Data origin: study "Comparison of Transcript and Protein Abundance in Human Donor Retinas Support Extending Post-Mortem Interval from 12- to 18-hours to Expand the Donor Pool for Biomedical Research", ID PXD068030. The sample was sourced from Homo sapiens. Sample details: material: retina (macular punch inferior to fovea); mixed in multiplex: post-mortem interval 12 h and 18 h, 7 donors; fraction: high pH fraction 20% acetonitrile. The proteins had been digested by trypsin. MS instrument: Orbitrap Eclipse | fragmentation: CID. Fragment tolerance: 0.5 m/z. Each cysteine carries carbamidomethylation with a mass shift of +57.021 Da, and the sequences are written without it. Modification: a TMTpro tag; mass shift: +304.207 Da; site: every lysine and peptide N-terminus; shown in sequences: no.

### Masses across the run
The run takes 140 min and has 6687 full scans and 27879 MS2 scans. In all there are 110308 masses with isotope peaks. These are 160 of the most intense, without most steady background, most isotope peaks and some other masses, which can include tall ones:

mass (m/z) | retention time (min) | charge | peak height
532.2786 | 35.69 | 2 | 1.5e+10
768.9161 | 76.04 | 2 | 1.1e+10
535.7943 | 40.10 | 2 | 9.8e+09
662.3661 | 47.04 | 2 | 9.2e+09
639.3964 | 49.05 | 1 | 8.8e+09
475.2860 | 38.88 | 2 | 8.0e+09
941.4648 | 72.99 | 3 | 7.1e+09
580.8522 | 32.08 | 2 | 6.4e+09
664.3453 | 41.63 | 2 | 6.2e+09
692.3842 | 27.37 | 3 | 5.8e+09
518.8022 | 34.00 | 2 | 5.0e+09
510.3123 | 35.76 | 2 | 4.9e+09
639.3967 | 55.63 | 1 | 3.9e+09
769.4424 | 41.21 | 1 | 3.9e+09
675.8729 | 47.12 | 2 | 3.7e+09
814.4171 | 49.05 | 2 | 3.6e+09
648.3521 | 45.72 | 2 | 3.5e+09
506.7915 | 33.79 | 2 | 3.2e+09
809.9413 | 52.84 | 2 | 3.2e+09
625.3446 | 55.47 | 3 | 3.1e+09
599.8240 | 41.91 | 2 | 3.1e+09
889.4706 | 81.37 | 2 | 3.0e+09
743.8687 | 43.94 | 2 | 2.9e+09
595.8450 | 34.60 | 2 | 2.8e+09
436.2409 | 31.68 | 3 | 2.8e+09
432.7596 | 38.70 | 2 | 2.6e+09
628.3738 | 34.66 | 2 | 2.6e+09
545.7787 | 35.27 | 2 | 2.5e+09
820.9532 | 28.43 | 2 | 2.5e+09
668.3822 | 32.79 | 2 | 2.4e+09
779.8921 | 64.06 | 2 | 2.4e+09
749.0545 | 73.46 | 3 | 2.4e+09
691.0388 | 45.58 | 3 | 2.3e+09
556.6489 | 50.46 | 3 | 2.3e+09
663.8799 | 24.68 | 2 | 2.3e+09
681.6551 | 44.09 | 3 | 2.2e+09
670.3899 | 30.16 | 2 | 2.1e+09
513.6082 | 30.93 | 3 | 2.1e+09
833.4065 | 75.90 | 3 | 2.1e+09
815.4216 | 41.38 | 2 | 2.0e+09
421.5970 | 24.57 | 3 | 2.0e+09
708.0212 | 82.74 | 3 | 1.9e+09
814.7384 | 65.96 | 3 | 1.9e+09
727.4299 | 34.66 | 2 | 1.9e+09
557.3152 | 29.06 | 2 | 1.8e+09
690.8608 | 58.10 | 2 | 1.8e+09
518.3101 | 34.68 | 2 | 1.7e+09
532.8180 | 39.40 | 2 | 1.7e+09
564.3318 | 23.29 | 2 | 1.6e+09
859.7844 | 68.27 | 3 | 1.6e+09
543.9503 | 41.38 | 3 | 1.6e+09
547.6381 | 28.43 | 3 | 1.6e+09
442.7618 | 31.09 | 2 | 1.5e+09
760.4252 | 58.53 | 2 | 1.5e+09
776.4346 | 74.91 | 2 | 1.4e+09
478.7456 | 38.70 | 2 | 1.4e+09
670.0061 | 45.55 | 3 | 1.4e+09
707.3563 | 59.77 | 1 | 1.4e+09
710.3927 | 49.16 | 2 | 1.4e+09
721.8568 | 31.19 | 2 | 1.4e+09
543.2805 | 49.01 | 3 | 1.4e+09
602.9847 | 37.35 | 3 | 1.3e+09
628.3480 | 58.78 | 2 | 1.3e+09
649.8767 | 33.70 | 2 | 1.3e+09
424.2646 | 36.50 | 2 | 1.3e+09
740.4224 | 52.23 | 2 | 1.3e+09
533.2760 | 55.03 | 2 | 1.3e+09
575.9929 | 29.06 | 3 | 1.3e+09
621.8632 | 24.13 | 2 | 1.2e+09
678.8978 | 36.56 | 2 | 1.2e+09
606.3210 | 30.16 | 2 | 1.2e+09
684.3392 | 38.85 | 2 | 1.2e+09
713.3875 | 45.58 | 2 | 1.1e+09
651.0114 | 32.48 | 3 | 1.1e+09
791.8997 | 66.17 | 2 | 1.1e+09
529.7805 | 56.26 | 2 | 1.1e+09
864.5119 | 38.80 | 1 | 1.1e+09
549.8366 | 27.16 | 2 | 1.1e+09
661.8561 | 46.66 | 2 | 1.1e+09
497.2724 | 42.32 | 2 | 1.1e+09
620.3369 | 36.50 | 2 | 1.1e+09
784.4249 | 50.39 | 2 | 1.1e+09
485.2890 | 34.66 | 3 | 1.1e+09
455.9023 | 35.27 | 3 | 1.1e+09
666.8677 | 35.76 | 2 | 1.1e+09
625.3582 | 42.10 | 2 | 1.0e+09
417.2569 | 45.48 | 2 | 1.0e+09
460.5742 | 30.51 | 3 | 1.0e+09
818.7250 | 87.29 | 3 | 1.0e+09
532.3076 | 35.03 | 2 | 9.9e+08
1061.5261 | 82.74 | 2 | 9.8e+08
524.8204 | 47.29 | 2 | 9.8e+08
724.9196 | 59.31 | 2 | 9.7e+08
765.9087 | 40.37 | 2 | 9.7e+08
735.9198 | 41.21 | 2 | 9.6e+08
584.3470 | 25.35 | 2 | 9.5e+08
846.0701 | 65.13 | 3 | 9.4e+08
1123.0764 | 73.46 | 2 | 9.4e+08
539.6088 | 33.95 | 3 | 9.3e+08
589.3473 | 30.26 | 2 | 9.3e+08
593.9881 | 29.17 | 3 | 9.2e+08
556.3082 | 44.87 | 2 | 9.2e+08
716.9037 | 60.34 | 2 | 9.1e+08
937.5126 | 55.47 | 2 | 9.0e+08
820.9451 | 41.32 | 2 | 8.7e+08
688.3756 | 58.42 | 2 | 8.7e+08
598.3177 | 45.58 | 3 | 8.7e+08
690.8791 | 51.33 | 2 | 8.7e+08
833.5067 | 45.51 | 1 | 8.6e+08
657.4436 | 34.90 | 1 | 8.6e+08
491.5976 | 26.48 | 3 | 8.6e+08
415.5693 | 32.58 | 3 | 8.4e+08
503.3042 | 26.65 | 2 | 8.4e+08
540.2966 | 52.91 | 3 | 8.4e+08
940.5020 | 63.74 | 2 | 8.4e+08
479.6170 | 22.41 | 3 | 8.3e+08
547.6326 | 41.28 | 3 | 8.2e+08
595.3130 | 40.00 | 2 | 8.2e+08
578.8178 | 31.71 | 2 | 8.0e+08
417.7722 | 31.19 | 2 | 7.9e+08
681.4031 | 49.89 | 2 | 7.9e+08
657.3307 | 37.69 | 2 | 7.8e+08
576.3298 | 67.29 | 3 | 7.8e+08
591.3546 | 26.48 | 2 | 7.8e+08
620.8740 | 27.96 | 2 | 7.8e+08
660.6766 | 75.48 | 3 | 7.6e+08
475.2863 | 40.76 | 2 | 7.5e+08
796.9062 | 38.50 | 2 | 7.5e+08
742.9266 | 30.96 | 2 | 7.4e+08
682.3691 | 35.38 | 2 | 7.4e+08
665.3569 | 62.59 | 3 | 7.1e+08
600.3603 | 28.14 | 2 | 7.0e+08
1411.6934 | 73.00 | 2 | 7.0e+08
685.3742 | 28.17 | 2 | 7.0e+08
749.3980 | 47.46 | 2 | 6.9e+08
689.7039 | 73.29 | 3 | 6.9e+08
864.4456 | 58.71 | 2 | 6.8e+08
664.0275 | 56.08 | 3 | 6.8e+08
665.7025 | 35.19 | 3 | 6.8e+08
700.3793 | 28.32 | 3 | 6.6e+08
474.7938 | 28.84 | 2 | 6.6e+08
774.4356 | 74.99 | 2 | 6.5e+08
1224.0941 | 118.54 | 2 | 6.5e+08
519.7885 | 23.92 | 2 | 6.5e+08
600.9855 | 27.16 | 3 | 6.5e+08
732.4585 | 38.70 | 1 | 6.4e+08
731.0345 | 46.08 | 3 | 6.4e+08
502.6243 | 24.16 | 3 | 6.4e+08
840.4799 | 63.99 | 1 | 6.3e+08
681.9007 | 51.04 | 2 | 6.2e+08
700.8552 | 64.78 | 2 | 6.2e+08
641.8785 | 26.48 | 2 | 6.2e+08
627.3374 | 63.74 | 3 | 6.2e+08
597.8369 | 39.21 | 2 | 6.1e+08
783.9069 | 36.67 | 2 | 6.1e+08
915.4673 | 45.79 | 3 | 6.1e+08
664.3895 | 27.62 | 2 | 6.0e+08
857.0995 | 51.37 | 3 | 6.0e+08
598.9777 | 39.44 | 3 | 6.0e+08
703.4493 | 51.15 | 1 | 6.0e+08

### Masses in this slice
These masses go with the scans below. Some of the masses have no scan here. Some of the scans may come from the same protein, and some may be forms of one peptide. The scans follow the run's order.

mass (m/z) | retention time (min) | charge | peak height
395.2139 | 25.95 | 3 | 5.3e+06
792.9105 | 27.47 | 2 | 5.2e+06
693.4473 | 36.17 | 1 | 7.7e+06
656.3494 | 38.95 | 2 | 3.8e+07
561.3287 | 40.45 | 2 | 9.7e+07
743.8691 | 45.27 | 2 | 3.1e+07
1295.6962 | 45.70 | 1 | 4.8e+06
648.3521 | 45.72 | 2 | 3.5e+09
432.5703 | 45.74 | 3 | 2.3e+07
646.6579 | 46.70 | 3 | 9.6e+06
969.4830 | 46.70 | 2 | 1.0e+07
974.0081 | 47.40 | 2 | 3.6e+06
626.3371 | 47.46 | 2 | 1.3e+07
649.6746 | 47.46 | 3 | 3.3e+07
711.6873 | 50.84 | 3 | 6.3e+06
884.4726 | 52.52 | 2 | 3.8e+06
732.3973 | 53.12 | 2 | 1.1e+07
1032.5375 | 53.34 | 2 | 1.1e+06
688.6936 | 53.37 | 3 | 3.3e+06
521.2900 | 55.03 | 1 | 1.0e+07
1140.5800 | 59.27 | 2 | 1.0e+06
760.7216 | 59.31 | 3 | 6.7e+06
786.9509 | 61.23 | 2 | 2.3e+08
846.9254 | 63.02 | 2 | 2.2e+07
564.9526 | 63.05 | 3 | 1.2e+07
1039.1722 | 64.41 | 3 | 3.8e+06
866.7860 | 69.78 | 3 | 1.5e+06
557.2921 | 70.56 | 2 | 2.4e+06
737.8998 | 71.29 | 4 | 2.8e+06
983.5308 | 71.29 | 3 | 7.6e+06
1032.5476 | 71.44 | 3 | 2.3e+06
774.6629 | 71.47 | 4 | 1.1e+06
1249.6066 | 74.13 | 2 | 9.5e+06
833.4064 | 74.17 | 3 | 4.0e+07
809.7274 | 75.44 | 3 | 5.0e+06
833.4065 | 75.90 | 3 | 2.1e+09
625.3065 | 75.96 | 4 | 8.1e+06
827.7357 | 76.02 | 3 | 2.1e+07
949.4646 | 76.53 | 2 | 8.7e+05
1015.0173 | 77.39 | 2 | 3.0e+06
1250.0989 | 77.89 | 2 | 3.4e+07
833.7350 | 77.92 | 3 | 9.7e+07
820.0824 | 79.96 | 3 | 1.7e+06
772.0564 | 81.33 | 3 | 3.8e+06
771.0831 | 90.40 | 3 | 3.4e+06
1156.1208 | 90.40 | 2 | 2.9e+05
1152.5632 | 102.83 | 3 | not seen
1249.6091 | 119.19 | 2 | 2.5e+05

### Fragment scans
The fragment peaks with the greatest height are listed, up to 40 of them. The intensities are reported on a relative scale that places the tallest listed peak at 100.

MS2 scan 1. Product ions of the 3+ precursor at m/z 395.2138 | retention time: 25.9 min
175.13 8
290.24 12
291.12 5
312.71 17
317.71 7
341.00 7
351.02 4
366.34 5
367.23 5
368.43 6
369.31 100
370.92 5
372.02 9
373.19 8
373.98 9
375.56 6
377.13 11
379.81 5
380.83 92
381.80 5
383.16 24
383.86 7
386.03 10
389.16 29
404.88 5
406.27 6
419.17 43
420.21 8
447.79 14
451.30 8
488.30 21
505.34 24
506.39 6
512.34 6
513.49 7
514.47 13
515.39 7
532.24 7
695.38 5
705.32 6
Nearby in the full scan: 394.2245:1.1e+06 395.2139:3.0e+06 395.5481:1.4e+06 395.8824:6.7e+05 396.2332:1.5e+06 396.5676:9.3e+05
Matches: no confident match

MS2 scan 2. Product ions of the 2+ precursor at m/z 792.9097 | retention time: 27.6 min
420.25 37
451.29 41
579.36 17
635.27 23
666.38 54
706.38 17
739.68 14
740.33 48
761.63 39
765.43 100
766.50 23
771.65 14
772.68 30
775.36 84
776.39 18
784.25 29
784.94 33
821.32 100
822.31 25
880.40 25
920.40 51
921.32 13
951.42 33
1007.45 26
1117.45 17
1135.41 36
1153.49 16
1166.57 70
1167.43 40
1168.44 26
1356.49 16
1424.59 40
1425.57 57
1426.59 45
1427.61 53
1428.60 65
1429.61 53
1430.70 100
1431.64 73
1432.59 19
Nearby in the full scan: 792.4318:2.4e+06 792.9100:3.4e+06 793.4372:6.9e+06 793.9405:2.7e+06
Matches:
1. LSSGGGSSSETVGR, 70%
2. anything else, 30%
Source protein: Rho guanine nucleotide exchange factor 17 (ARHGEF17, Q96PE2), if the peptide is right
Annotated peaks:
b5 706.38
precursor-H2O++ 784.25
b10 1153.49

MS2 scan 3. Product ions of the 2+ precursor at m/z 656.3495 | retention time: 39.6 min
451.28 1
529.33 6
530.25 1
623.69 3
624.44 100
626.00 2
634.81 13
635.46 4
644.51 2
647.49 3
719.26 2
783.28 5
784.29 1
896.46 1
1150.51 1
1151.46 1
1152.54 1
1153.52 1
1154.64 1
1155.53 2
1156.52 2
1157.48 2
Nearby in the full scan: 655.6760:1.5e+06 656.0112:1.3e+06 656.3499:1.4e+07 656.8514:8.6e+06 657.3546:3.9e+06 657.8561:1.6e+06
Matches:
1. EM(ox)SDIIQR, 90%
Source protein: Guanine nucleotide-binding protein G(t) subunit alpha-1 (GNAT1, P11488)
Annotated peaks:
y4 529.33
y4 isotope 530.25
precursor-H2O++ 647.49
b4 783.28
b4 isotope 784.29
b5 896.46

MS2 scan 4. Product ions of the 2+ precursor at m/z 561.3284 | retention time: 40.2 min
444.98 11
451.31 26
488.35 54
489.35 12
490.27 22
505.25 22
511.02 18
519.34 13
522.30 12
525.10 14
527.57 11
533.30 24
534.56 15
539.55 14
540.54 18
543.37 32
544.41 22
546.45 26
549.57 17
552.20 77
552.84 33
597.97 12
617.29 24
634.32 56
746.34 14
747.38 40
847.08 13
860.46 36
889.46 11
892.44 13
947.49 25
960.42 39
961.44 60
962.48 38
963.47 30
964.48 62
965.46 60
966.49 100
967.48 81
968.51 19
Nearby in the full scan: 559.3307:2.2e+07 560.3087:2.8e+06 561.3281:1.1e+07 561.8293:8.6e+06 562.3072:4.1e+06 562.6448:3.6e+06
Matches:
1. AEEILSR, 50%
2. AEELLSR, 50%
Leucine and isoleucine cannot be told apart here.
Source protein: Cholinesterase (BCHE, P06276) (or a close relative)
Annotated peaks, taking the likeliest candidate:
y4 488.35
y4 isotope 489.35
b2 505.25
precursor-H2O++ 552.20
y5 617.29
b3 634.32
y6 746.34
b4 747.38
b5 860.46
b6 947.49

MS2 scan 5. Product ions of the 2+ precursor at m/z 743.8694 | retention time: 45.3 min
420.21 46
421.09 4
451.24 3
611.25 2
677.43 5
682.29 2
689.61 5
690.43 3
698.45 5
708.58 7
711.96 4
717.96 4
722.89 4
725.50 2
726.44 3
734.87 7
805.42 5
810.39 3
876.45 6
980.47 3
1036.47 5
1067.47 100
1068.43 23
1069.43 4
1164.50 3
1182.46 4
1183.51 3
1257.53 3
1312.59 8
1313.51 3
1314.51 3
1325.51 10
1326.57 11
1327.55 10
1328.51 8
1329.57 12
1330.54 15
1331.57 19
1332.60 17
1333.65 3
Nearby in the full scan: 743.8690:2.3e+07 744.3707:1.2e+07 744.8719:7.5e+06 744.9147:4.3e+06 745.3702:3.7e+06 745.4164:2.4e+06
Matches:
1. DSGIQACFER, 99%
Source protein: Guanine nucleotide-binding protein G(t) subunit alpha-1 (GNAT1, P11488)
Annotated peaks:
b1 420.21
b1 isotope 421.09
y3 451.24
y4 611.25
b4 677.43
y5 682.29
precursor-H2O++ 734.87
b5 805.42
y6 810.39
b6 876.45
y8 980.47
b7 1036.47
y9 1067.47
y9 isotope 1068.43
b8 1183.51
b9 1312.59
b9 isotope 1313.51

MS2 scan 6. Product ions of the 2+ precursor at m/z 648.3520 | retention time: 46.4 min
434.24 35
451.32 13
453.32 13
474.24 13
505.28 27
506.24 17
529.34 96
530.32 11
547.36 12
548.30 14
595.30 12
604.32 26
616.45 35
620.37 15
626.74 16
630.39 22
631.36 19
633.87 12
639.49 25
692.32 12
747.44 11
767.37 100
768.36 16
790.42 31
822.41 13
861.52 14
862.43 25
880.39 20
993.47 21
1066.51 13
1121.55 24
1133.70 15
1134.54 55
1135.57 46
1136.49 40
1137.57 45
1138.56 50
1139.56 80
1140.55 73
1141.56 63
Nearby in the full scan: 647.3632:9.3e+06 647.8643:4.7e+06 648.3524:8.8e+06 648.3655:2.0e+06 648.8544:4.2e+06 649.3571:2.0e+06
Compared with scan 3, this peptide measures about 16.00 Da lighter. The peaks in common include that scan's y4. Moved by the same mass: that scan's b4 to 767.37, b5 to 880.39.
Matches:
1. EMSDIIQR, 95%
Source protein: Guanine nucleotide-binding protein G(t) subunit alpha-1 (GNAT1, P11488)
Annotated peaks:
b1 434.24
y4 529.34
y4 isotope 530.32
b2-H2O 547.36
precursor-H2O++ 639.49
b4 767.37
b4 isotope 768.36
y7 or b5-H2O 862.43
b5 880.39
b6 993.47
b7 1121.55

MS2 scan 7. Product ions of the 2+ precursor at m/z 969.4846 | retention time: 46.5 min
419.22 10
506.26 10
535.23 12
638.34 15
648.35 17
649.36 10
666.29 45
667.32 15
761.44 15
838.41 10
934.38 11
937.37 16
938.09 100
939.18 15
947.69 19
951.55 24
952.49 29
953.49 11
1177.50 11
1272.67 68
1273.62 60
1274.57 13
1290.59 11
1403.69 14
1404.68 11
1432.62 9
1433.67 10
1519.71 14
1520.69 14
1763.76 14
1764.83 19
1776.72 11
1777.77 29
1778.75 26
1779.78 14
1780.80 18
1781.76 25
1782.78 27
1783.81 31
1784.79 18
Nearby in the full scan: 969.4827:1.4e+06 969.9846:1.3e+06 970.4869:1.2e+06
Matches:
1. NSCPPTSELLGTSDR, 99%
Source protein: Glutathione peroxidase 3 (GPX3, P22352)
Annotated peaks:
b1 419.22
b2 506.26
y5 535.23
a3 638.34
y6 or b3-H2O 648.35
b3 666.29
b3 isotope 667.32
y7 761.44
b8 1177.50
y12 1272.67
y12 isotope 1273.62
b9 1290.59
b10 1403.69
b10 isotope 1404.68
y13 1432.62
y13 isotope 1433.67
y14 1519.71
y14 isotope 1520.69
b14 1763.76

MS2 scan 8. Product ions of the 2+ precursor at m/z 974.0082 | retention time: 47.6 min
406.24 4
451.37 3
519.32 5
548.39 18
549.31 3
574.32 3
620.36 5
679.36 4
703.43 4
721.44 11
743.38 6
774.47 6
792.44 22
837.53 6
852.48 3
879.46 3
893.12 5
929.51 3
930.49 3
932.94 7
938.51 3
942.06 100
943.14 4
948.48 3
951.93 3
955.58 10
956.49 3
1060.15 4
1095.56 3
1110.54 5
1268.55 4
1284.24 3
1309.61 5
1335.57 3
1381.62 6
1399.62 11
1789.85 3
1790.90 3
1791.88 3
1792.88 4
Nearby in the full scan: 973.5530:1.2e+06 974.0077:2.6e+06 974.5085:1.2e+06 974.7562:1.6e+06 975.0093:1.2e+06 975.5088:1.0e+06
Matches:
1. M(ox)ADTIEEGTMPK, 99%
Source protein: Guanine nucleotide-binding protein G(t) subunit alpha-1 (GNAT1, P11488)
Annotated peaks:
y1 451.37
y2 548.39
y2 isotope 549.31
b3-H2O 620.36
y3 679.36
b4-H2O 721.44
y5 837.53
b5 852.48
y6-H2O 948.48
y7 1095.56
b7 1110.54
b9 1268.55
y9 1309.61
b10-H2O 1381.62
b10 1399.62

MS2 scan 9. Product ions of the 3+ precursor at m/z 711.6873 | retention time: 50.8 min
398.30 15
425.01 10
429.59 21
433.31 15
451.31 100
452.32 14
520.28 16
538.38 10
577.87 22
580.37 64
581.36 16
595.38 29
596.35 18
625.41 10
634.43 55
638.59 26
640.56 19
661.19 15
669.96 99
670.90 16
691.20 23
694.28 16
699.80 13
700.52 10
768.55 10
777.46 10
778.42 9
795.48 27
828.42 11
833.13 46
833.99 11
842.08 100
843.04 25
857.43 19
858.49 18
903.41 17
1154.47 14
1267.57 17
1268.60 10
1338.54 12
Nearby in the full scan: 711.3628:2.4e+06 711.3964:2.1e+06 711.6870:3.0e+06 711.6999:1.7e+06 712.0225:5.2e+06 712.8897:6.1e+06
Matches:
1. GMENGN(deam)MDLASQEK, 65%
2. GMEN(deam)GNMDLASQEK, 25%
These differ only in where the modification sits.
Source protein: Oxysterol-binding protein-related protein 2 (OSBPL2, Q9H1P3)
Annotated peaks, taking the likeliest candidate:
y4++ 398.30
y1-H2O 433.31
y1 451.31
y1 isotope 452.32
b7++ 520.28
b8++ 577.87
y2 580.37
y2 isotope 581.36
b9-H2O++ 625.41
b9++ 634.43
b10++ 669.96
y10++ 699.80
b12-H2O++ 768.55
b12++ or y4-H2O 777.46
y4 795.48
b13-H2O++ 833.13
b13++ 842.08
b8 1154.47
b9 1267.57
b9 isotope 1268.60
b10 1338.54

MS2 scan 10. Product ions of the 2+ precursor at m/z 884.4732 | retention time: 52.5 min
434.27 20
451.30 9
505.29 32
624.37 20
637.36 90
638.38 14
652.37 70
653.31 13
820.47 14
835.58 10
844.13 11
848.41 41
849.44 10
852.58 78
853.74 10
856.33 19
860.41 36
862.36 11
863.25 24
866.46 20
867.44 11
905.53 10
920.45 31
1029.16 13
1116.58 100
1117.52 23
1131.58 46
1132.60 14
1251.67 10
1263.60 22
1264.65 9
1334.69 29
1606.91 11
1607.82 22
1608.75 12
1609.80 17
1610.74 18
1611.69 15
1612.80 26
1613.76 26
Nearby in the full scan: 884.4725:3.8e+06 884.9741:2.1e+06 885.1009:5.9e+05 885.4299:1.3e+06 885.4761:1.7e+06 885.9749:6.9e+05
Matches:
1. EAFPVGPEPGPPGGR, 90%
Source protein: Splicing regulator ARVCF (ARVCF, O00192)
Annotated peaks:
b1 434.27
b2 505.29
a3 624.37
y7 637.36
y7 isotope 638.38
b3 652.37
b3 isotope 653.31
a5 820.47
b5 848.41
b5 isotope 849.44
b6 905.53
y10 920.45
y12 1116.58
y12 isotope 1117.52
b8 1131.58
b8 isotope 1132.60
y13 1263.60
y13 isotope 1264.65
y14 1334.69

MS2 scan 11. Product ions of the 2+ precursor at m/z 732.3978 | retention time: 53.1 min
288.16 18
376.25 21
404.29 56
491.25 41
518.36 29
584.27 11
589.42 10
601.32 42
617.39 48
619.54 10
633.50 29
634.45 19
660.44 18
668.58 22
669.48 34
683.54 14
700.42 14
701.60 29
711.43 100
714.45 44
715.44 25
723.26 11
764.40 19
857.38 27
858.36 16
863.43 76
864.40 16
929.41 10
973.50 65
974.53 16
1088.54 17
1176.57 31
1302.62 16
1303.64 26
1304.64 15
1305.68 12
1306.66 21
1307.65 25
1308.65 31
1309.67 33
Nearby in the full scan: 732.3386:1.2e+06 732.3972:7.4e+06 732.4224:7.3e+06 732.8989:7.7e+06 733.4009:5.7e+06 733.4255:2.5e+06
Matches:
1. ADCLVPSEIR, 99%
Source protein: Septin-5 (SEPTIN5, Q99719)
Annotated peaks:
y2 288.16
b1 376.25
b2 491.25
y5-NH3 584.27
y5 601.32
y6 700.42
precursor-H2O++ 723.26
b4 764.40
b5 863.43
b5 isotope 864.40
y8 973.50
y8 isotope 974.53
y9 1088.54
b8 1176.57

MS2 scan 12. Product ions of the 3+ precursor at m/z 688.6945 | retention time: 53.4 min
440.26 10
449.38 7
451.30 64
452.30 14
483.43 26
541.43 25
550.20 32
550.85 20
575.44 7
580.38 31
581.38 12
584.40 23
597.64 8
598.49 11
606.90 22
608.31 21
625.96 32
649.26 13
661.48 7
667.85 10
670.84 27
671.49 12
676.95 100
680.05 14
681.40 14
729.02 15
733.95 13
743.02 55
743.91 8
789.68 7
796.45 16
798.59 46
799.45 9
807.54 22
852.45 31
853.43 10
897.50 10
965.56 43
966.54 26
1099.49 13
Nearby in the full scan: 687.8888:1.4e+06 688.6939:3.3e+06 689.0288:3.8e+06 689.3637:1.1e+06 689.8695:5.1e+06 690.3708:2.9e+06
Matches:
1. ESSPFIN(deam)STDTEK, 95%
Source protein: Solute carrier family 12 member 5 (SLC12A5, Q9H2X9)
Annotated peaks:
y5++ 449.38
y1 451.30
y1 isotope 452.30
b6++ 483.43
y7++ 550.20
b8-H2O++ 575.44
y2 580.38
y2 isotope 581.38
b8++ 584.40
y8++ 606.90
b3 608.31
b9-H2O++ 625.96
y9-H2O++ 671.49
y3 681.40
y10++ 729.02
b11-H2O++ 733.95
b11++ 743.02
y4 796.45
b12-H2O++ 798.59
b12++ 807.54
b5 852.45
b5 isotope 853.43
y5 897.50
b6 965.56
b6 isotope 966.54
y7 1099.49

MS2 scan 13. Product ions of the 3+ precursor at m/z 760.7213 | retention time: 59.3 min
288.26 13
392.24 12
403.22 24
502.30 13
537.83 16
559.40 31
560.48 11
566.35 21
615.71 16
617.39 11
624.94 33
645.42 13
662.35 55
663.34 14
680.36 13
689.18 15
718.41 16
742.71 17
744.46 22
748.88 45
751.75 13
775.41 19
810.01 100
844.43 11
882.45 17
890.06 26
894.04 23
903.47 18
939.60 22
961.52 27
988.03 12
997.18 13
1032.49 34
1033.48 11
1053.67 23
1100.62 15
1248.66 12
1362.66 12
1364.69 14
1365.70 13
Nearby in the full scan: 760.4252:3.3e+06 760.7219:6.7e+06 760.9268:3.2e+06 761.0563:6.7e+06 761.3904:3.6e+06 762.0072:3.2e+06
Matches:
1. SPQTN(deam)GTTGVEQICVDIR, 85%
2. anything else, 15%
Source protein: Neuronal membrane glycoprotein M6-b (GPM6B, Q13491)
Annotated peaks:
y2 288.26
b1 392.24
y3 403.22
y4 502.30
y9++ or b9-H2O++ 566.35
b3 617.39
b10++ 624.94
y11++ 645.42
y5 662.35
y5 isotope 663.34
b11-H2O++ 680.36
b4 718.41
b12-H2O++ 744.46
y6 775.41
b13++ 810.01
b14++ 890.06
y7 903.47
b15++ 939.60
b16-H2O++ 988.03
b16++ 997.18
y8 1032.49
y8 isotope 1033.48
b17++ 1053.67
b10 1248.66

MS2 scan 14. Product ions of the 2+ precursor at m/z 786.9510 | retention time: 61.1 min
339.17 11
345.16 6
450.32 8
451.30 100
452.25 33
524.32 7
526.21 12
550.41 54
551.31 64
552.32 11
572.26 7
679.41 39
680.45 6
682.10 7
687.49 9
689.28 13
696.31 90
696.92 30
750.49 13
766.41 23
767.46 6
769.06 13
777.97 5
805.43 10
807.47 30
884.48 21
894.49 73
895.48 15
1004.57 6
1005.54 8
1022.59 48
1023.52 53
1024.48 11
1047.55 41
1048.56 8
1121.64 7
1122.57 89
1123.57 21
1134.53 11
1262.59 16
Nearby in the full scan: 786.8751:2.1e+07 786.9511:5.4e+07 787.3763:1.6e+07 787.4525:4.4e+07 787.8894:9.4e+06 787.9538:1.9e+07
Matches:
1. M(ox)VAGESGLGK, 90%
2. M(ox)VAGSEGLGK, 10%
The order of two neighbouring residues is in doubt.
Source protein: Septin-5 (SEPTIN5, Q99719) (or a close relative)
Annotated peaks, taking the likeliest candidate:
y1 451.30
b2 551.31
b2 isotope 552.32
b4 679.41
b4 isotope 680.45
precursor-H2O++ 777.97
y6 894.49
b6 895.48
y8-H2O 1004.57
y8-NH3 1005.54
y8 1022.59
b8-H2O 1047.55
y9 1121.64
b9 1122.57
b9 isotope 1123.57

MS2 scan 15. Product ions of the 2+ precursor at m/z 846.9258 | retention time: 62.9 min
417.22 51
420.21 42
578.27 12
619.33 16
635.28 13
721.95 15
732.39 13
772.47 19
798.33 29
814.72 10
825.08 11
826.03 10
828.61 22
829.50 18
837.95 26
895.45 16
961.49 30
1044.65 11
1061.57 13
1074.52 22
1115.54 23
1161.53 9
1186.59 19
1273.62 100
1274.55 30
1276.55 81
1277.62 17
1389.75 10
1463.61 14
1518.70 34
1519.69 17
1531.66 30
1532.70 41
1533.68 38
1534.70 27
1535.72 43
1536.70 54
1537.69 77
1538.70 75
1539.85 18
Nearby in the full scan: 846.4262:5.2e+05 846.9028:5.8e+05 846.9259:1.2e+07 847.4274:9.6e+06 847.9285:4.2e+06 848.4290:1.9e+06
Matches:
1. DSAGYYLSDLER, 99%
Source protein: Guanine nucleotide-binding protein G(t) subunit alpha-1 (GNAT1, P11488)
Annotated peaks:
y3 417.22
b1 420.21
b3 578.27
y5 619.33
b4 635.28
y6 732.39
b5 798.33
precursor-H2O++ 837.95
y7 895.45
b6 961.49
b7 1074.52
y9 1115.54
b8 1161.53
y10 1186.59
y11 1273.62
y11 isotope 1274.55
b9 1276.55
b9 isotope 1277.62
b10 1389.75
b11 1518.70
b11 isotope 1519.69

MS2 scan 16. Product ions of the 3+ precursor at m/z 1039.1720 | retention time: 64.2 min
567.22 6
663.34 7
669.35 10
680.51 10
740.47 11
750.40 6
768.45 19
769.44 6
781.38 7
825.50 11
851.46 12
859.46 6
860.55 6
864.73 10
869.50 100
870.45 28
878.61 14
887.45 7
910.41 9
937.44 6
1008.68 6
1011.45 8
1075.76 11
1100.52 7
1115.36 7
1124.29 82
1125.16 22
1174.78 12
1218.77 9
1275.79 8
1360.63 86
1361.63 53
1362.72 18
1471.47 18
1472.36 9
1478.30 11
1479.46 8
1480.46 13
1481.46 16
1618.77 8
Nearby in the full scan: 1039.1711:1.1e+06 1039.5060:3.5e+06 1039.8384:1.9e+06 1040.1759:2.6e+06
Matches:
1. SYNVTPPPIEESHPYYQEIYNDR, 99%
Source protein: Bisphosphoglycerate mutase (BPGM, P07738)
Annotated peaks:
y4 567.22
y5-NH3 663.34
b3 669.35
a4 or y11-H2O++ 740.47
b4-H2O 750.40
b4 768.45
b4 isotope 769.44
b5-H2O 851.46
b5 869.50
b5 isotope 870.45
b13++ 878.61
y7 937.44
b15++ 1008.68
y17++ 1075.76
y8 1100.52
y18++ 1124.29
y19++ 1174.78
b18++ 1218.77
y10 1360.63
y10 isotope 1361.63
b22++ 1471.47
b12 1618.77

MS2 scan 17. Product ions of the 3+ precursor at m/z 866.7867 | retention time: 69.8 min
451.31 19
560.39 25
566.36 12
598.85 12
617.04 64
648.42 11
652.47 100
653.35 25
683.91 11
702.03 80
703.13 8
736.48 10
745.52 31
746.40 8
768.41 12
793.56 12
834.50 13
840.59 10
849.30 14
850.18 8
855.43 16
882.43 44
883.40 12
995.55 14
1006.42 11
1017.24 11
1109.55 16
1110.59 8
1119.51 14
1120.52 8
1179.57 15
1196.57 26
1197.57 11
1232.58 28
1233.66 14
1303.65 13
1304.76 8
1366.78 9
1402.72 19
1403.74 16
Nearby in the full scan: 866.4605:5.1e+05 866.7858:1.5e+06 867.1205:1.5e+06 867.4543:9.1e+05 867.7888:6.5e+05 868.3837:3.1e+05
Matches:
1. EVDADGDLIAVSNLNDSDK, 99%
Source protein: Gasdermin-E (GSDME, O60443)
Annotated peaks:
y1 451.31
b8++ 560.39
y2 566.36
y8++ 598.85
b9++ 617.04
b3 or y9++ 648.42
b10++ 652.47
y3 653.35
y10++ 683.91
b11++ 702.03
b12-H2O++ 736.48
b12++ 745.52
y4 768.41
b13-H2O++ 793.56
b5 834.50
y5 882.43
y5 isotope 883.40
y6 995.55
b7 1006.42
b17++ 1017.24
y7 1109.55
y7 isotope 1110.59
b8 1119.51
b8 isotope 1120.52
y8-NH3 1179.57
y8 1196.57
y8 isotope 1197.57
b9 1232.58
b9 isotope 1233.66
b10 1303.65
b10 isotope 1304.76
y10 1366.78
b11 1402.72
b11 isotope 1403.74

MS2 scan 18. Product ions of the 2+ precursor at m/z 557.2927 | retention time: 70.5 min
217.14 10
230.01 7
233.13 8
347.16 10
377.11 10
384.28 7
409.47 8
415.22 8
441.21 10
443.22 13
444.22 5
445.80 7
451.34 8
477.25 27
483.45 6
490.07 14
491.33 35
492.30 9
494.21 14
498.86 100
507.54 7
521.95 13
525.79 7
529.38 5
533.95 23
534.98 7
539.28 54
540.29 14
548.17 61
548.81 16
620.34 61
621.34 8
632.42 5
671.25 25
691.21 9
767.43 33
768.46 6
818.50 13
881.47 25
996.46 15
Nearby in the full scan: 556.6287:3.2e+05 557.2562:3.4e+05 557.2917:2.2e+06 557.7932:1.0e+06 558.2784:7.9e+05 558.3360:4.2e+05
Matches:
1. SDIFNDV, 99%
Source protein: G-protein coupled receptor-associated protein LMBRD2 (LMBRD2, Q68DH5)
Annotated peaks:
y2 233.13
y3 347.16
y4-NH3 477.25
y4 494.21
precursor-H2O++ 548.17
b3 620.34
b3 isotope 621.34
b4 767.43
b4 isotope 768.46
b5 881.47
b6 996.46

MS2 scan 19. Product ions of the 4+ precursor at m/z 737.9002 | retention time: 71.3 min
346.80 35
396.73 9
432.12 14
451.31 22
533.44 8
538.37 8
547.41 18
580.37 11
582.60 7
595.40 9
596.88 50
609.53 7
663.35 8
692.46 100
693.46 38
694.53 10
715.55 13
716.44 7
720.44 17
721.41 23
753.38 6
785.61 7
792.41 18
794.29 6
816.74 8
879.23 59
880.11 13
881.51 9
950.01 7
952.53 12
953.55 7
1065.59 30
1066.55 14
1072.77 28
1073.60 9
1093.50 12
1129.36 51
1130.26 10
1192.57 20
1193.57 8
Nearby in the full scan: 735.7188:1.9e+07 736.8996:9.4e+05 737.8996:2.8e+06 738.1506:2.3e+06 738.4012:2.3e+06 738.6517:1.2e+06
Matches:
1. ADSDVADDVPVAQETVQVIPGSK, 90%
Source protein: Oxysterol-binding protein-related protein 2 (OSBPL2, Q9H1P3)
Annotated peaks:
y4++ 346.80
b5++ 396.73
y1 451.31
y2 538.37
b8++ 547.41
y3 595.40
b9++ 596.88
y4 692.46
y4 isotope 693.46
b12-H2O++ 721.41
b13-H2O++ 785.61
b5 792.41
b13++ 794.29
y14++ 879.23
b16-H2O++ 950.01
b18++ 1072.77
b8 1093.50
b19++ 1129.36
b9 1192.57
b9 isotope 1193.57

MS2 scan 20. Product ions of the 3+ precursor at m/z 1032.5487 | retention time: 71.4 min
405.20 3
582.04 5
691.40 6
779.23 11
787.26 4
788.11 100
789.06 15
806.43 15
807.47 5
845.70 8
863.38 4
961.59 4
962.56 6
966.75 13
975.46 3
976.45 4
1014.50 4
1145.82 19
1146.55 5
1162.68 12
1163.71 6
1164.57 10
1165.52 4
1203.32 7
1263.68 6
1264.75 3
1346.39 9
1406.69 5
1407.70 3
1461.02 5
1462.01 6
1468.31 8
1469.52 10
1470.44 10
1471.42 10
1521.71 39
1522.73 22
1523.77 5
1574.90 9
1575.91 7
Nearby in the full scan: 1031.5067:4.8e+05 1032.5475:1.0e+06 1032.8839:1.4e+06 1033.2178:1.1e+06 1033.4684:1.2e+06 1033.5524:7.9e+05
Matches:
1. ALSDDGVSDLEDPTLTPLKDTER, 99%
Source protein: Gasdermin-E (GSDME, O60443)
Annotated peaks:
y3 405.20
y7++ 582.04
b4 691.40
y11-H2O++ 779.23
y11++ 788.11
b5 806.43
b5 isotope 807.47
y12++ 845.70
b6 863.38
b7 962.56
y14++ 966.75
y18++ 1145.82
b9-H2O 1146.55
y7 1162.68
y7 isotope 1163.71
b9 1164.57
b9 isotope 1165.52
y19++ 1203.32
y8 1263.68
y8 isotope 1264.75
b20++ 1346.39
b11 1406.69
b11 isotope 1407.70
b12 1521.71
b12 isotope 1522.73
y11 1574.90
y11 isotope 1575.91

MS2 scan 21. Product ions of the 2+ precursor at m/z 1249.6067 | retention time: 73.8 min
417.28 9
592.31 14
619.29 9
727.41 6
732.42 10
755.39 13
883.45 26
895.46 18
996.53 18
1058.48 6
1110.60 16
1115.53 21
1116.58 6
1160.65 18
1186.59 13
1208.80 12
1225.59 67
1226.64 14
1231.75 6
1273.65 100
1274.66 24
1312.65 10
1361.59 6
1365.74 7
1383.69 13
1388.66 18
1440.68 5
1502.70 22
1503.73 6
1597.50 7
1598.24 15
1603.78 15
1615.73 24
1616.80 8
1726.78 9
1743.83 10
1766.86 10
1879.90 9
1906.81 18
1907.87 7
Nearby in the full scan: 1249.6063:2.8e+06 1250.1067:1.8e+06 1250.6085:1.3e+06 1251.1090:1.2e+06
Relative to scan 15, the neutral mass is about 805.36 Da heavier. Recurring here: that scan's y3, y5, y6, y7, y9, y10 and y11. Shifted by that mass: that scan's b1 to 1225.59 (b8 here), b3 to 1383.69 (b10 here), b4 to 1440.68 (b11 here), b5 to 1603.78 (b12 here), b6 to 1766.86 (b13 here).
Matches:
1. ASEYQLNDSAGYYLSDLER, 99%
Source protein: Guanine nucleotide-binding protein G(t) subunit alpha-1 (GNAT1, P11488)
Annotated peaks:
y3 417.28
b3 592.31
y5 619.29
a4 727.41
y6 732.42
b4 755.39
b5 883.45
y7 895.46
b6 996.53
y8 1058.48
b7 1110.60
y9 1115.53
y9 isotope 1116.58
y10 1186.59
b8 1225.59
b8 isotope 1226.64
y11 1273.65
y11 isotope 1274.66
b9 1312.65
b10-H2O 1365.74
b10 1383.69
y12 1388.66
b11 1440.68
y13 1502.70
y13 isotope 1503.73
b12 1603.78
y14 1615.73
y14 isotope 1616.80
y15-NH3 1726.78
y15 1743.83
b13 1766.86
b14 1879.90
y16 1906.81
y16 isotope 1907.87

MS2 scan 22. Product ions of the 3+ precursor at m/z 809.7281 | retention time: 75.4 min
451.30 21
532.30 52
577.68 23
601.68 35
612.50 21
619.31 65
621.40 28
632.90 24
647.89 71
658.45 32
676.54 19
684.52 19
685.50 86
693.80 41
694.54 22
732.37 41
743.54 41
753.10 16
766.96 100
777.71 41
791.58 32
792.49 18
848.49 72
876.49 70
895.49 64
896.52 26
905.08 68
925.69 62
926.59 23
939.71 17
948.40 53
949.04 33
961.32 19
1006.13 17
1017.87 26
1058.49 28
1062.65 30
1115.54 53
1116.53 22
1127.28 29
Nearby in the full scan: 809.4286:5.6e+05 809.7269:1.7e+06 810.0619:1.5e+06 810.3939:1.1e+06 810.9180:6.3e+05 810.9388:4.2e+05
Relative to scan 21, this peptide measures about 71.04 Da lighter. Shared peaks include scan 21's y5, y6, y7, y8 and y9.
Matches:
1. SEYQLNDSAGYYLSDLER, 99%
Source protein: Guanine nucleotide-binding protein G(t) subunit alpha-1 (GNAT1, P11488)
Annotated peaks:
y4 532.30
y5 619.31
b8++ 621.40
b9-H2O++ 647.89
b10-H2O++ 676.54
b10++ 685.50
y6 732.37
b11++ 766.96
b12++ 848.49
y7 895.49
y7 isotope 896.52
b13++ 905.08
b14-H2O++ 939.71
b14++ 948.40
b15++ 1006.13
y8 1058.49
b16++ 1062.65
y9 1115.54
y9 isotope 1116.53
b17++ 1127.28

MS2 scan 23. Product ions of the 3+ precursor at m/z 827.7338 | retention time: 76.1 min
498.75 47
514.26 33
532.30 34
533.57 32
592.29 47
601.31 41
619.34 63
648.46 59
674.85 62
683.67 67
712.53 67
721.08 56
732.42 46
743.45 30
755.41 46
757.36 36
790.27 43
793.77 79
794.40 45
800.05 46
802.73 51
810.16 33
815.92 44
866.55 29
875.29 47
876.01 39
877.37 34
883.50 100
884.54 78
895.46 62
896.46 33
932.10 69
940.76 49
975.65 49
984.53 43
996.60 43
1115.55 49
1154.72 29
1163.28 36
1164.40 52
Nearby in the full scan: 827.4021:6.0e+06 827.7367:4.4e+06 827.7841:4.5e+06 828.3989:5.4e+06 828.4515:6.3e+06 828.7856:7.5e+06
Against scan 21, the neutral mass is about 17.02 Da lighter. Shared peaks include scan 21's b3, b4, b5, b6, y5, y6, y7 and y9.
Matches:
1. ASEYQLN(-nh3)DSAGYYLSDLER, 70%
2. anything else, 30%
Source protein: Guanine nucleotide-binding protein G(t) subunit alpha-1 (GNAT1, P11488), if the peptide is right
Annotated peaks:
y4 532.30
b3 592.29
y5 619.34
b9++ 648.46
b11++ 712.53
y6 732.42
y13++ 743.45
b4 755.41
b12++ 793.77
y14++ 800.05
b13-H2O++ 866.55
b13++ 875.29
b5 883.50
y7 895.46
y7 isotope 896.46
b14++ 932.10
b15++ 975.65
b6 996.60
y9 1115.55

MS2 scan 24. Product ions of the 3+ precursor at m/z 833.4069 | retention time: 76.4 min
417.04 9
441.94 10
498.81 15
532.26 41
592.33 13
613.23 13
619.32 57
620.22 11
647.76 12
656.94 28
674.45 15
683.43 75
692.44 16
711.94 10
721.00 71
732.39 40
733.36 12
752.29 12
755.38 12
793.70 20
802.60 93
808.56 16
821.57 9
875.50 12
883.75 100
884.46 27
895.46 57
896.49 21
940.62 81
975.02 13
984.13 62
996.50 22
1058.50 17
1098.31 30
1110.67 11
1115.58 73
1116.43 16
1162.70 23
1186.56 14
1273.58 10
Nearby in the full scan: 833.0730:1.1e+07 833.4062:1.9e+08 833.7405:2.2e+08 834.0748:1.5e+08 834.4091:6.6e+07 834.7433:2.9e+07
The same neutral mass as scan 21, at another charge, but 3 min later. Shared peaks include scan 21's b7, y5, y6, y7, y8, y9, y10 and y11.
Matches:
1. ASEYQLNDSAGYYLSDLER, 99%
Source protein: Guanine nucleotide-binding protein G(t) subunit alpha-1 (GNAT1, P11488)
Annotated peaks:
b6++ 498.81
y4 532.26
b3 592.33
y5 619.32
y5 isotope 620.22
b9++ 656.94
b10-H2O++ 683.43
b10++ 692.44
b11-H2O++ 711.94
b11++ 721.00
y6 732.39
y6 isotope 733.36
y13++ 752.29
b4 755.38
b12++ 802.60
y14++ 808.56
b13++ 883.75
y7 895.46
y7 isotope 896.49
b14++ 940.62
b15-H2O++ 975.02
b15++ 984.13
b6 996.50
y8 1058.50
b17++ 1098.31
b7 1110.67
y9 1115.58
y9 isotope 1116.43
b18++ 1162.70
y10 1186.56
y11 1273.58

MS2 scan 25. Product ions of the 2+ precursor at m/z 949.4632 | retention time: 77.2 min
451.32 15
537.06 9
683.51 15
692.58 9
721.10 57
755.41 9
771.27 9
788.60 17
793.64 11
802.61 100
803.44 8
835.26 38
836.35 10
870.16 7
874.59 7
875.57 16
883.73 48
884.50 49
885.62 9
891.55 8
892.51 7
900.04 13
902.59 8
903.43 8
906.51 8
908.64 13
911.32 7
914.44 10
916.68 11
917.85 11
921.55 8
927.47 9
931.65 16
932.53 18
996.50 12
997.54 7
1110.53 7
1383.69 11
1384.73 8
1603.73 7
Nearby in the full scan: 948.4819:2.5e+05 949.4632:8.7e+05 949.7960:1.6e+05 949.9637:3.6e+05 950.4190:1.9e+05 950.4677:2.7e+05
Relative to scan 21, this peptide measures about 600.29 Da lighter. The peaks in common include that scan's b4, b6, b7, b10 and b12. Shifted by that mass: scan 21's y13 to 902.59 (y8 here).
Matches:
1. ASEYQLNDSAGYYL, 90%
Source protein: Guanine nucleotide-binding protein G(t) subunit alpha-1 (GNAT1, P11488)
Annotated peaks:
b4 755.41
y8 902.59
b6 996.50
b7 1110.53
b10 1383.69
b10 isotope 1384.73
b12 1603.73

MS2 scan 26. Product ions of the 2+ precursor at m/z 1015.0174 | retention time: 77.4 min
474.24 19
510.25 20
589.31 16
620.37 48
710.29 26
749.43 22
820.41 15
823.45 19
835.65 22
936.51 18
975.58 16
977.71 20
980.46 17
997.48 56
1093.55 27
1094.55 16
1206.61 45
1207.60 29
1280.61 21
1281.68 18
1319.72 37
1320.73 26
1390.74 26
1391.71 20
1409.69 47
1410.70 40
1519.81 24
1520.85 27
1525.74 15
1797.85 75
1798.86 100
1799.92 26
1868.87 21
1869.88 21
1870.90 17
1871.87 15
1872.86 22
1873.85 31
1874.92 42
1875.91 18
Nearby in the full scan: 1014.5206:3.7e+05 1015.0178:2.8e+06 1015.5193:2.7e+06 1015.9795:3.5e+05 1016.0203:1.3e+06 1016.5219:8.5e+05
Matches:
1. TVDEACLLLAEYN(deam)GR, 98%
Source protein: Regulation of nuclear pre-mRNA domain-containing protein 1B (RPRD1B, Q9NQG5)
Annotated peaks:
y4 510.25
b3 620.37
y6 710.29
b4 749.43
b5 820.41
y7 823.45
y8 936.51
b6 980.46
b7 1093.55
b7 isotope 1094.55
b8 1206.61
b8 isotope 1207.60
y11 1280.61
y11 isotope 1281.68
b9 1319.72
b9 isotope 1320.73
b10 1390.74
y12 1409.69
y12 isotope 1410.70
b11 1519.81
b11 isotope 1520.85
b13 1797.85
b13 isotope 1798.86

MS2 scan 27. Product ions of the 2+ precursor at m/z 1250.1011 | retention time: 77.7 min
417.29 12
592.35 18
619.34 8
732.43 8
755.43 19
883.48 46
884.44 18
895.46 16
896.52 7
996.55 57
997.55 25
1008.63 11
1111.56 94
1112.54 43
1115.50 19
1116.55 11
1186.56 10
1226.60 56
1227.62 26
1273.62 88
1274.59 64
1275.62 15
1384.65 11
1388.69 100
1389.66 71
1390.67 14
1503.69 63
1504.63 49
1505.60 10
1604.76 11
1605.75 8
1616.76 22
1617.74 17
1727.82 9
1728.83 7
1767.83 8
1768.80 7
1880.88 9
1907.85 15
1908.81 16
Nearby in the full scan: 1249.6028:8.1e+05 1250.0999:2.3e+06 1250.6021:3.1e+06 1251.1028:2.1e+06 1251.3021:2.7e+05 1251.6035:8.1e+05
Compared with scan 24, this peptide measures about 0.99 Da heavier. Shared peaks include that scan's b4, b6, y5, y6, y7, y9, y10 and y11.
Matches:
1. ASEYQLN(deam)DSAGYYLSDLER, 99%
Source protein: Guanine nucleotide-binding protein G(t) subunit alpha-1 (GNAT1, P11488)
Annotated peaks:
y3 417.29
b3 592.35
y5 619.34
y6 732.43
b4 755.43
b5 883.48
b5 isotope 884.44
y7 895.46
y7 isotope 896.52
b6 996.55
b6 isotope 997.55
b7 1111.56
b7 isotope 1112.54
y9 1115.50
y9 isotope 1116.55
y10 1186.56
b8 1226.60
b8 isotope 1227.62
y11 1273.62
y11 isotope 1274.59
b10 1384.65
y12 1388.69
y12 isotope 1389.66
y13 1503.69
y13 isotope 1504.63
b12 1604.76
b12 isotope 1605.75
y14 1616.76
y14 isotope 1617.74
y15-NH3 1727.82
y15-NH3 isotope 1728.83
b13 1767.83
b13 isotope 1768.80
b14 1880.88
y16 1907.85
y16 isotope 1908.81

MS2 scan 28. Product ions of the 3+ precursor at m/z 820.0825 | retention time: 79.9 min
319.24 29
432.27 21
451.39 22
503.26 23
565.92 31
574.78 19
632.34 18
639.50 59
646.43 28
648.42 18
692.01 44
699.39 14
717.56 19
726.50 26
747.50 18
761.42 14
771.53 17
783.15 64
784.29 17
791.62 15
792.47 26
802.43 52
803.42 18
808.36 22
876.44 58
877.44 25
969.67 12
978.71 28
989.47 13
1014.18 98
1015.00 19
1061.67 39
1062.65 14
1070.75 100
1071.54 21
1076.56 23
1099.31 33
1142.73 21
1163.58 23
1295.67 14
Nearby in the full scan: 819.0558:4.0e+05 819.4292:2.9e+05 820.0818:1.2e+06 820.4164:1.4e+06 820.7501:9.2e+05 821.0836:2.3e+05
Matches:
1. DLLTEGQSFSSLDEEALGSR, 99%
Source protein: Phosphatidylinositol 4-phosphate 5-kinase type-1 beta (PIP5K1B, O14986)
Annotated peaks:
y3 319.24
y4 432.27
y5 503.26
y6 632.34
b3 646.43
b9++ 648.42
b10++ 692.01
y13++ 699.39
b11-H2O++ 726.50
b4 747.50
y7 761.42
b12-H2O++ or y15-H2O++ 783.15
y8 876.44
y8 isotope 877.44
b15-H2O++ 969.67
b15++ 978.71
y9 989.47
b16++ 1014.18
b7 or b17-H2O++ 1061.67
b17++ 1070.75
y10 1076.56
b18++ 1099.31
b19++ 1142.73
y11 1163.58
b9 1295.67

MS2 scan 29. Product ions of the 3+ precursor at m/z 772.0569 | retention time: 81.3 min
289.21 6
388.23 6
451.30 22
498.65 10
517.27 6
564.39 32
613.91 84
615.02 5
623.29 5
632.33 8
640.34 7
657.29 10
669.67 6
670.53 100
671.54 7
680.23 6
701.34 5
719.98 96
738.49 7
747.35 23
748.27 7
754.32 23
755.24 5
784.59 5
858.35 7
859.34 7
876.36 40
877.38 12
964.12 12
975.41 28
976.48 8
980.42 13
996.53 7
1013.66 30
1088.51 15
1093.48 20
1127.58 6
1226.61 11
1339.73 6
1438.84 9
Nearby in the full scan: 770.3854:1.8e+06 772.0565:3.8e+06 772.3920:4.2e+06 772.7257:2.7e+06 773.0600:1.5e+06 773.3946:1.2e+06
Matches:
1. AALSAYDMVLVEDDEVNR, 99%
Source protein: Guanine nucleotide-binding protein G(t) subunit alpha-1 (GNAT1, P11488) (or a close relative)
Annotated peaks:
y2 289.21
y3 388.23
y4 517.27
b8++ 564.39
b9++ 613.91
y5 632.33
b10++ 670.53
b11++ 719.98
y6 747.35
y6 isotope 748.27
b12++ 784.59
y7-H2O 858.35
y7 876.36
y7 isotope 877.38
b15++ 964.12
y8 975.41
y8 isotope 976.48
b7 996.53
b16++ 1013.66
y9 1088.51
b8 1127.58
b9 1226.61
b10 1339.73
b11 1438.84

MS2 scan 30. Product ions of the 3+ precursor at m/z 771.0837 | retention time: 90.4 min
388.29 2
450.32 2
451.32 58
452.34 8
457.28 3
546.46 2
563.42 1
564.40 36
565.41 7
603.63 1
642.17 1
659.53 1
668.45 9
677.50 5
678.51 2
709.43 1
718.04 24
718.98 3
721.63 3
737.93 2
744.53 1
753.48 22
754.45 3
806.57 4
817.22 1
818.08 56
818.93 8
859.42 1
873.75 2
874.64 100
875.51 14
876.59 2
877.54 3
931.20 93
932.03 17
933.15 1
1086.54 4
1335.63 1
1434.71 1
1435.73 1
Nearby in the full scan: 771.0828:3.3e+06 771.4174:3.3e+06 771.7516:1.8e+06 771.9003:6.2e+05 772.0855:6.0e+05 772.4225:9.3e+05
Matches:
1. EAWEEEQEVAELLK, 90%
Source protein: Tyrosine-protein kinase BAZ1B (BAZ1B, Q9UIG0)
Annotated peaks:
y1 451.32
y1 isotope 452.34
y2-H2O 546.46
y2 564.40
y2 isotope 565.41
b8++ 668.45
y3 677.50
y3 isotope 678.51
b9++ 718.04
b10++ 753.48
y4 806.57
b11++ 818.08
b12++ 874.64
y5 877.54
b13++ 931.20
b8 1335.63
b9 1434.71
b9 isotope 1435.73

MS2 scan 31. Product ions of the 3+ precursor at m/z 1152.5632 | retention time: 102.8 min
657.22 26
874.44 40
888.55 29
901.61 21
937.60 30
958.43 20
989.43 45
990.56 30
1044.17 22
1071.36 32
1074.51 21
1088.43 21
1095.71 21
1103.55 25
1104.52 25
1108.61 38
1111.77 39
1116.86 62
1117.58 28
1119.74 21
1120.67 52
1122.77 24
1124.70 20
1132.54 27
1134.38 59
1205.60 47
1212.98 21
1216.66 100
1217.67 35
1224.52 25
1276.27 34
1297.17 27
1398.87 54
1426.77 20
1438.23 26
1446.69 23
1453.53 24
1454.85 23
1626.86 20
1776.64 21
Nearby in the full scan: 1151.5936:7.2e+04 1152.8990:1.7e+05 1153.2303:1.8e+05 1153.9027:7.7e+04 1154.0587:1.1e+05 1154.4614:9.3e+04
Matches:
1. IELLQDAEPLDFNAETFTDDPLESESGR, 90%
Source protein: G-protein coupled receptor-associated protein LMBRD2 (LMBRD2, Q68DH5)
Annotated peaks:
y8 874.44
b5 901.61
b14++ 937.60
y9 989.43
y9 isotope 990.56
y10 1104.52
y20++ 1120.67
y11 1205.60
b8 1216.66
b8 isotope 1217.67
y25++ 1398.87
b10 1426.77
y13 1453.53

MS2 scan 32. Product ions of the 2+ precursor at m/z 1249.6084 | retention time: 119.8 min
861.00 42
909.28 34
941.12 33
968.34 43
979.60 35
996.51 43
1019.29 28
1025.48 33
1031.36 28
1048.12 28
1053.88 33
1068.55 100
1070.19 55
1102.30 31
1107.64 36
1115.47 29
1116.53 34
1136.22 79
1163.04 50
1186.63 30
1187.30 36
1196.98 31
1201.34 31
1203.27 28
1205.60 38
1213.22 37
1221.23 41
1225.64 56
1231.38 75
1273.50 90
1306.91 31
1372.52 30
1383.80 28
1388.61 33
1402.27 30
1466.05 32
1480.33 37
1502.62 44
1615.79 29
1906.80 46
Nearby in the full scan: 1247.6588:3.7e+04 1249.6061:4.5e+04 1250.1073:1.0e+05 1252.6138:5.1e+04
The same neutral mass as scan 24, in a different charge state, but 43 min later. Recurring here: scan 24's b6, y9, y10 and y11.
Matches:
1. ASEYQLNDSAGYYLSDLER, 90%
Source protein: Guanine nucleotide-binding protein G(t) subunit alpha-1 (GNAT1, P11488)
Annotated peaks:
b6 996.51
y9 1115.47
y10 1186.63
b8 1225.64
y11 1273.50
b10 1383.80
y12 1388.61
y13 1502.62
y14 1615.79
y16 1906.80

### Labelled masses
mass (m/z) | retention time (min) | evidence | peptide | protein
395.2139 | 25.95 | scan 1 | unlabelled | -
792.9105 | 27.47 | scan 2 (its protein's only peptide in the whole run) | LSSGGGSSSETVGR (uncertain) | ARHGEF17, if the peptide is right (rests on one peptide)
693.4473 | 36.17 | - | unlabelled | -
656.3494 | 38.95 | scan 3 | EM(ox)SDIIQR | GNAT1
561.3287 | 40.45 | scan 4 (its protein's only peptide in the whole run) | AEEILSR (I or L uncertain) | BCHE (or a close relative) (rests on one peptide)
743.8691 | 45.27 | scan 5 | DSGIQACFER | GNAT1
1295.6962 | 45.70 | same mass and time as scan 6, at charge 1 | EMSDIIQR | GNAT1
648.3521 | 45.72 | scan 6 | EMSDIIQR | GNAT1
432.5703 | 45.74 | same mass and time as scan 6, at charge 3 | EMSDIIQR | GNAT1
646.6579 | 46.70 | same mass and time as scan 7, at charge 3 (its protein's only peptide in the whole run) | NSCPPTSELLGTSDR | GPX3 (rests on one peptide)
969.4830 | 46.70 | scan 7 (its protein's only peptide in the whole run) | NSCPPTSELLGTSDR | GPX3 (rests on one peptide)
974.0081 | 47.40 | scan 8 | M(ox)ADTIEEGTMPK | GNAT1
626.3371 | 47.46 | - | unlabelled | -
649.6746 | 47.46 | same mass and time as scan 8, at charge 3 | M(ox)ADTIEEGTMPK | GNAT1
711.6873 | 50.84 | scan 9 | GMENGN(deam)MDLASQEK (site uncertain) | OSBPL2
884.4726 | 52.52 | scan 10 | EAFPVGPEPGPPGGR | ARVCF
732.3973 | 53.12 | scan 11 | ADCLVPSEIR | SEPTIN5
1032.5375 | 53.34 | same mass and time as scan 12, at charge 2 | ESSPFIN(deam)STDTEK | SLC12A5
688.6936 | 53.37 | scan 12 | ESSPFIN(deam)STDTEK | SLC12A5
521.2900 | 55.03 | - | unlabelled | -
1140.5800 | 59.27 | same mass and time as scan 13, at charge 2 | SPQTN(deam)GTTGVEQICVDIR | GPM6B
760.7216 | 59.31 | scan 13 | SPQTN(deam)GTTGVEQICVDIR | GPM6B
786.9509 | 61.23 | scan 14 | M(ox)VAGESGLGK | SEPTIN5 (or a close relative)
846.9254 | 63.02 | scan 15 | DSAGYYLSDLER | GNAT1
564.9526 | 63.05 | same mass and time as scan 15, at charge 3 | DSAGYYLSDLER | GNAT1
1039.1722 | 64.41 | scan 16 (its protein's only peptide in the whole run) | SYNVTPPPIEESHPYYQEIYNDR | BPGM (rests on one peptide)
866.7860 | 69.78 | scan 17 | EVDADGDLIAVSNLNDSDK | GSDME
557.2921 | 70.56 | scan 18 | SDIFNDV | LMBRD2
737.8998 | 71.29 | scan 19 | ADSDVADDVPVAQETVQVIPGSK | OSBPL2
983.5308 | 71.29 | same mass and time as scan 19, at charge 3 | ADSDVADDVPVAQETVQVIPGSK | OSBPL2
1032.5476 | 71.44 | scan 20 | ALSDDGVSDLEDPTLTPLKDTER | GSDME
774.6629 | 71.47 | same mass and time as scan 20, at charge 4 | ALSDDGVSDLEDPTLTPLKDTER | GSDME
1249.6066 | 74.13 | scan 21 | ASEYQLNDSAGYYLSDLER | GNAT1
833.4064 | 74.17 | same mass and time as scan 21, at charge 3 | ASEYQLNDSAGYYLSDLER | GNAT1
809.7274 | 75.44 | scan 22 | SEYQLNDSAGYYLSDLER | GNAT1
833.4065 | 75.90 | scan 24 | ASEYQLNDSAGYYLSDLER | GNAT1
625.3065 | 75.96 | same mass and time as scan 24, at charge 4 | ASEYQLNDSAGYYLSDLER | GNAT1
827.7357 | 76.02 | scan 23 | ASEYQLN(-nh3)DSAGYYLSDLER (uncertain) | GNAT1, if the peptide is right
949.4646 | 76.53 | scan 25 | ASEYQLNDSAGYYL | GNAT1
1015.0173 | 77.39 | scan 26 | TVDEACLLLAEYN(deam)GR | RPRD1B
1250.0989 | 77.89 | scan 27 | ASEYQLN(deam)DSAGYYLSDLER | GNAT1
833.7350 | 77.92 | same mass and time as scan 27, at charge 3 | ASEYQLN(deam)DSAGYYLSDLER | GNAT1
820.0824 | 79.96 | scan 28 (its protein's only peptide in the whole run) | DLLTEGQSFSSLDEEALGSR | PIP5K1B (rests on one peptide)
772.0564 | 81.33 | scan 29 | AALSAYDMVLVEDDEVNR | GNAT1 (or a close relative)
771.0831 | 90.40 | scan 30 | EAWEEEQEVAELLK | BAZ1B
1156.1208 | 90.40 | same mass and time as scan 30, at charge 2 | EAWEEEQEVAELLK | BAZ1B
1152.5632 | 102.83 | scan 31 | IELLQDAEPLDFNAETFTDDPLESESGR | LMBRD2
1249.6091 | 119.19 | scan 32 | ASEYQLNDSAGYYLSDLER | GNAT1

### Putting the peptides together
- Scans 3, 5, 6, 8, 15, 21, 22, 24, 25, 27, 29 and 32: 8 peptides of Guanine nucleotide-binding protein G(t) subunit alpha-1 (GNAT1, P11488). These scans cover residues 106-125, 129-157 and 221-238 of its 350 residues. 1 of the peptides could also come from a close relative. Scan 23 may belong here too.
- Scans 9 and 19: 2 peptides of Oxysterol-binding protein-related protein 2 (OSBPL2, Q9H1P3). These scans cover residues 339-361 and 410-423 of its 480 residues.
- Scans 11 and 14: 2 peptides of Septin-5 (SEPTIN5, Q99719). These scans cover residues 48-57 and 191-200 of its 369 residues. 1 of the peptides could also come from a close relative.
- Scans 17 and 20: 2 peptides of Gasdermin-E (GSDME, O60443). These scans cover residues 12-30 and 422-444 of its 496 residues.
- Scans 18 and 31: 2 peptides of G-protein coupled receptor-associated protein LMBRD2 (LMBRD2, Q68DH5). These scans cover residues 649-676 and 689-695 of its 695 residues.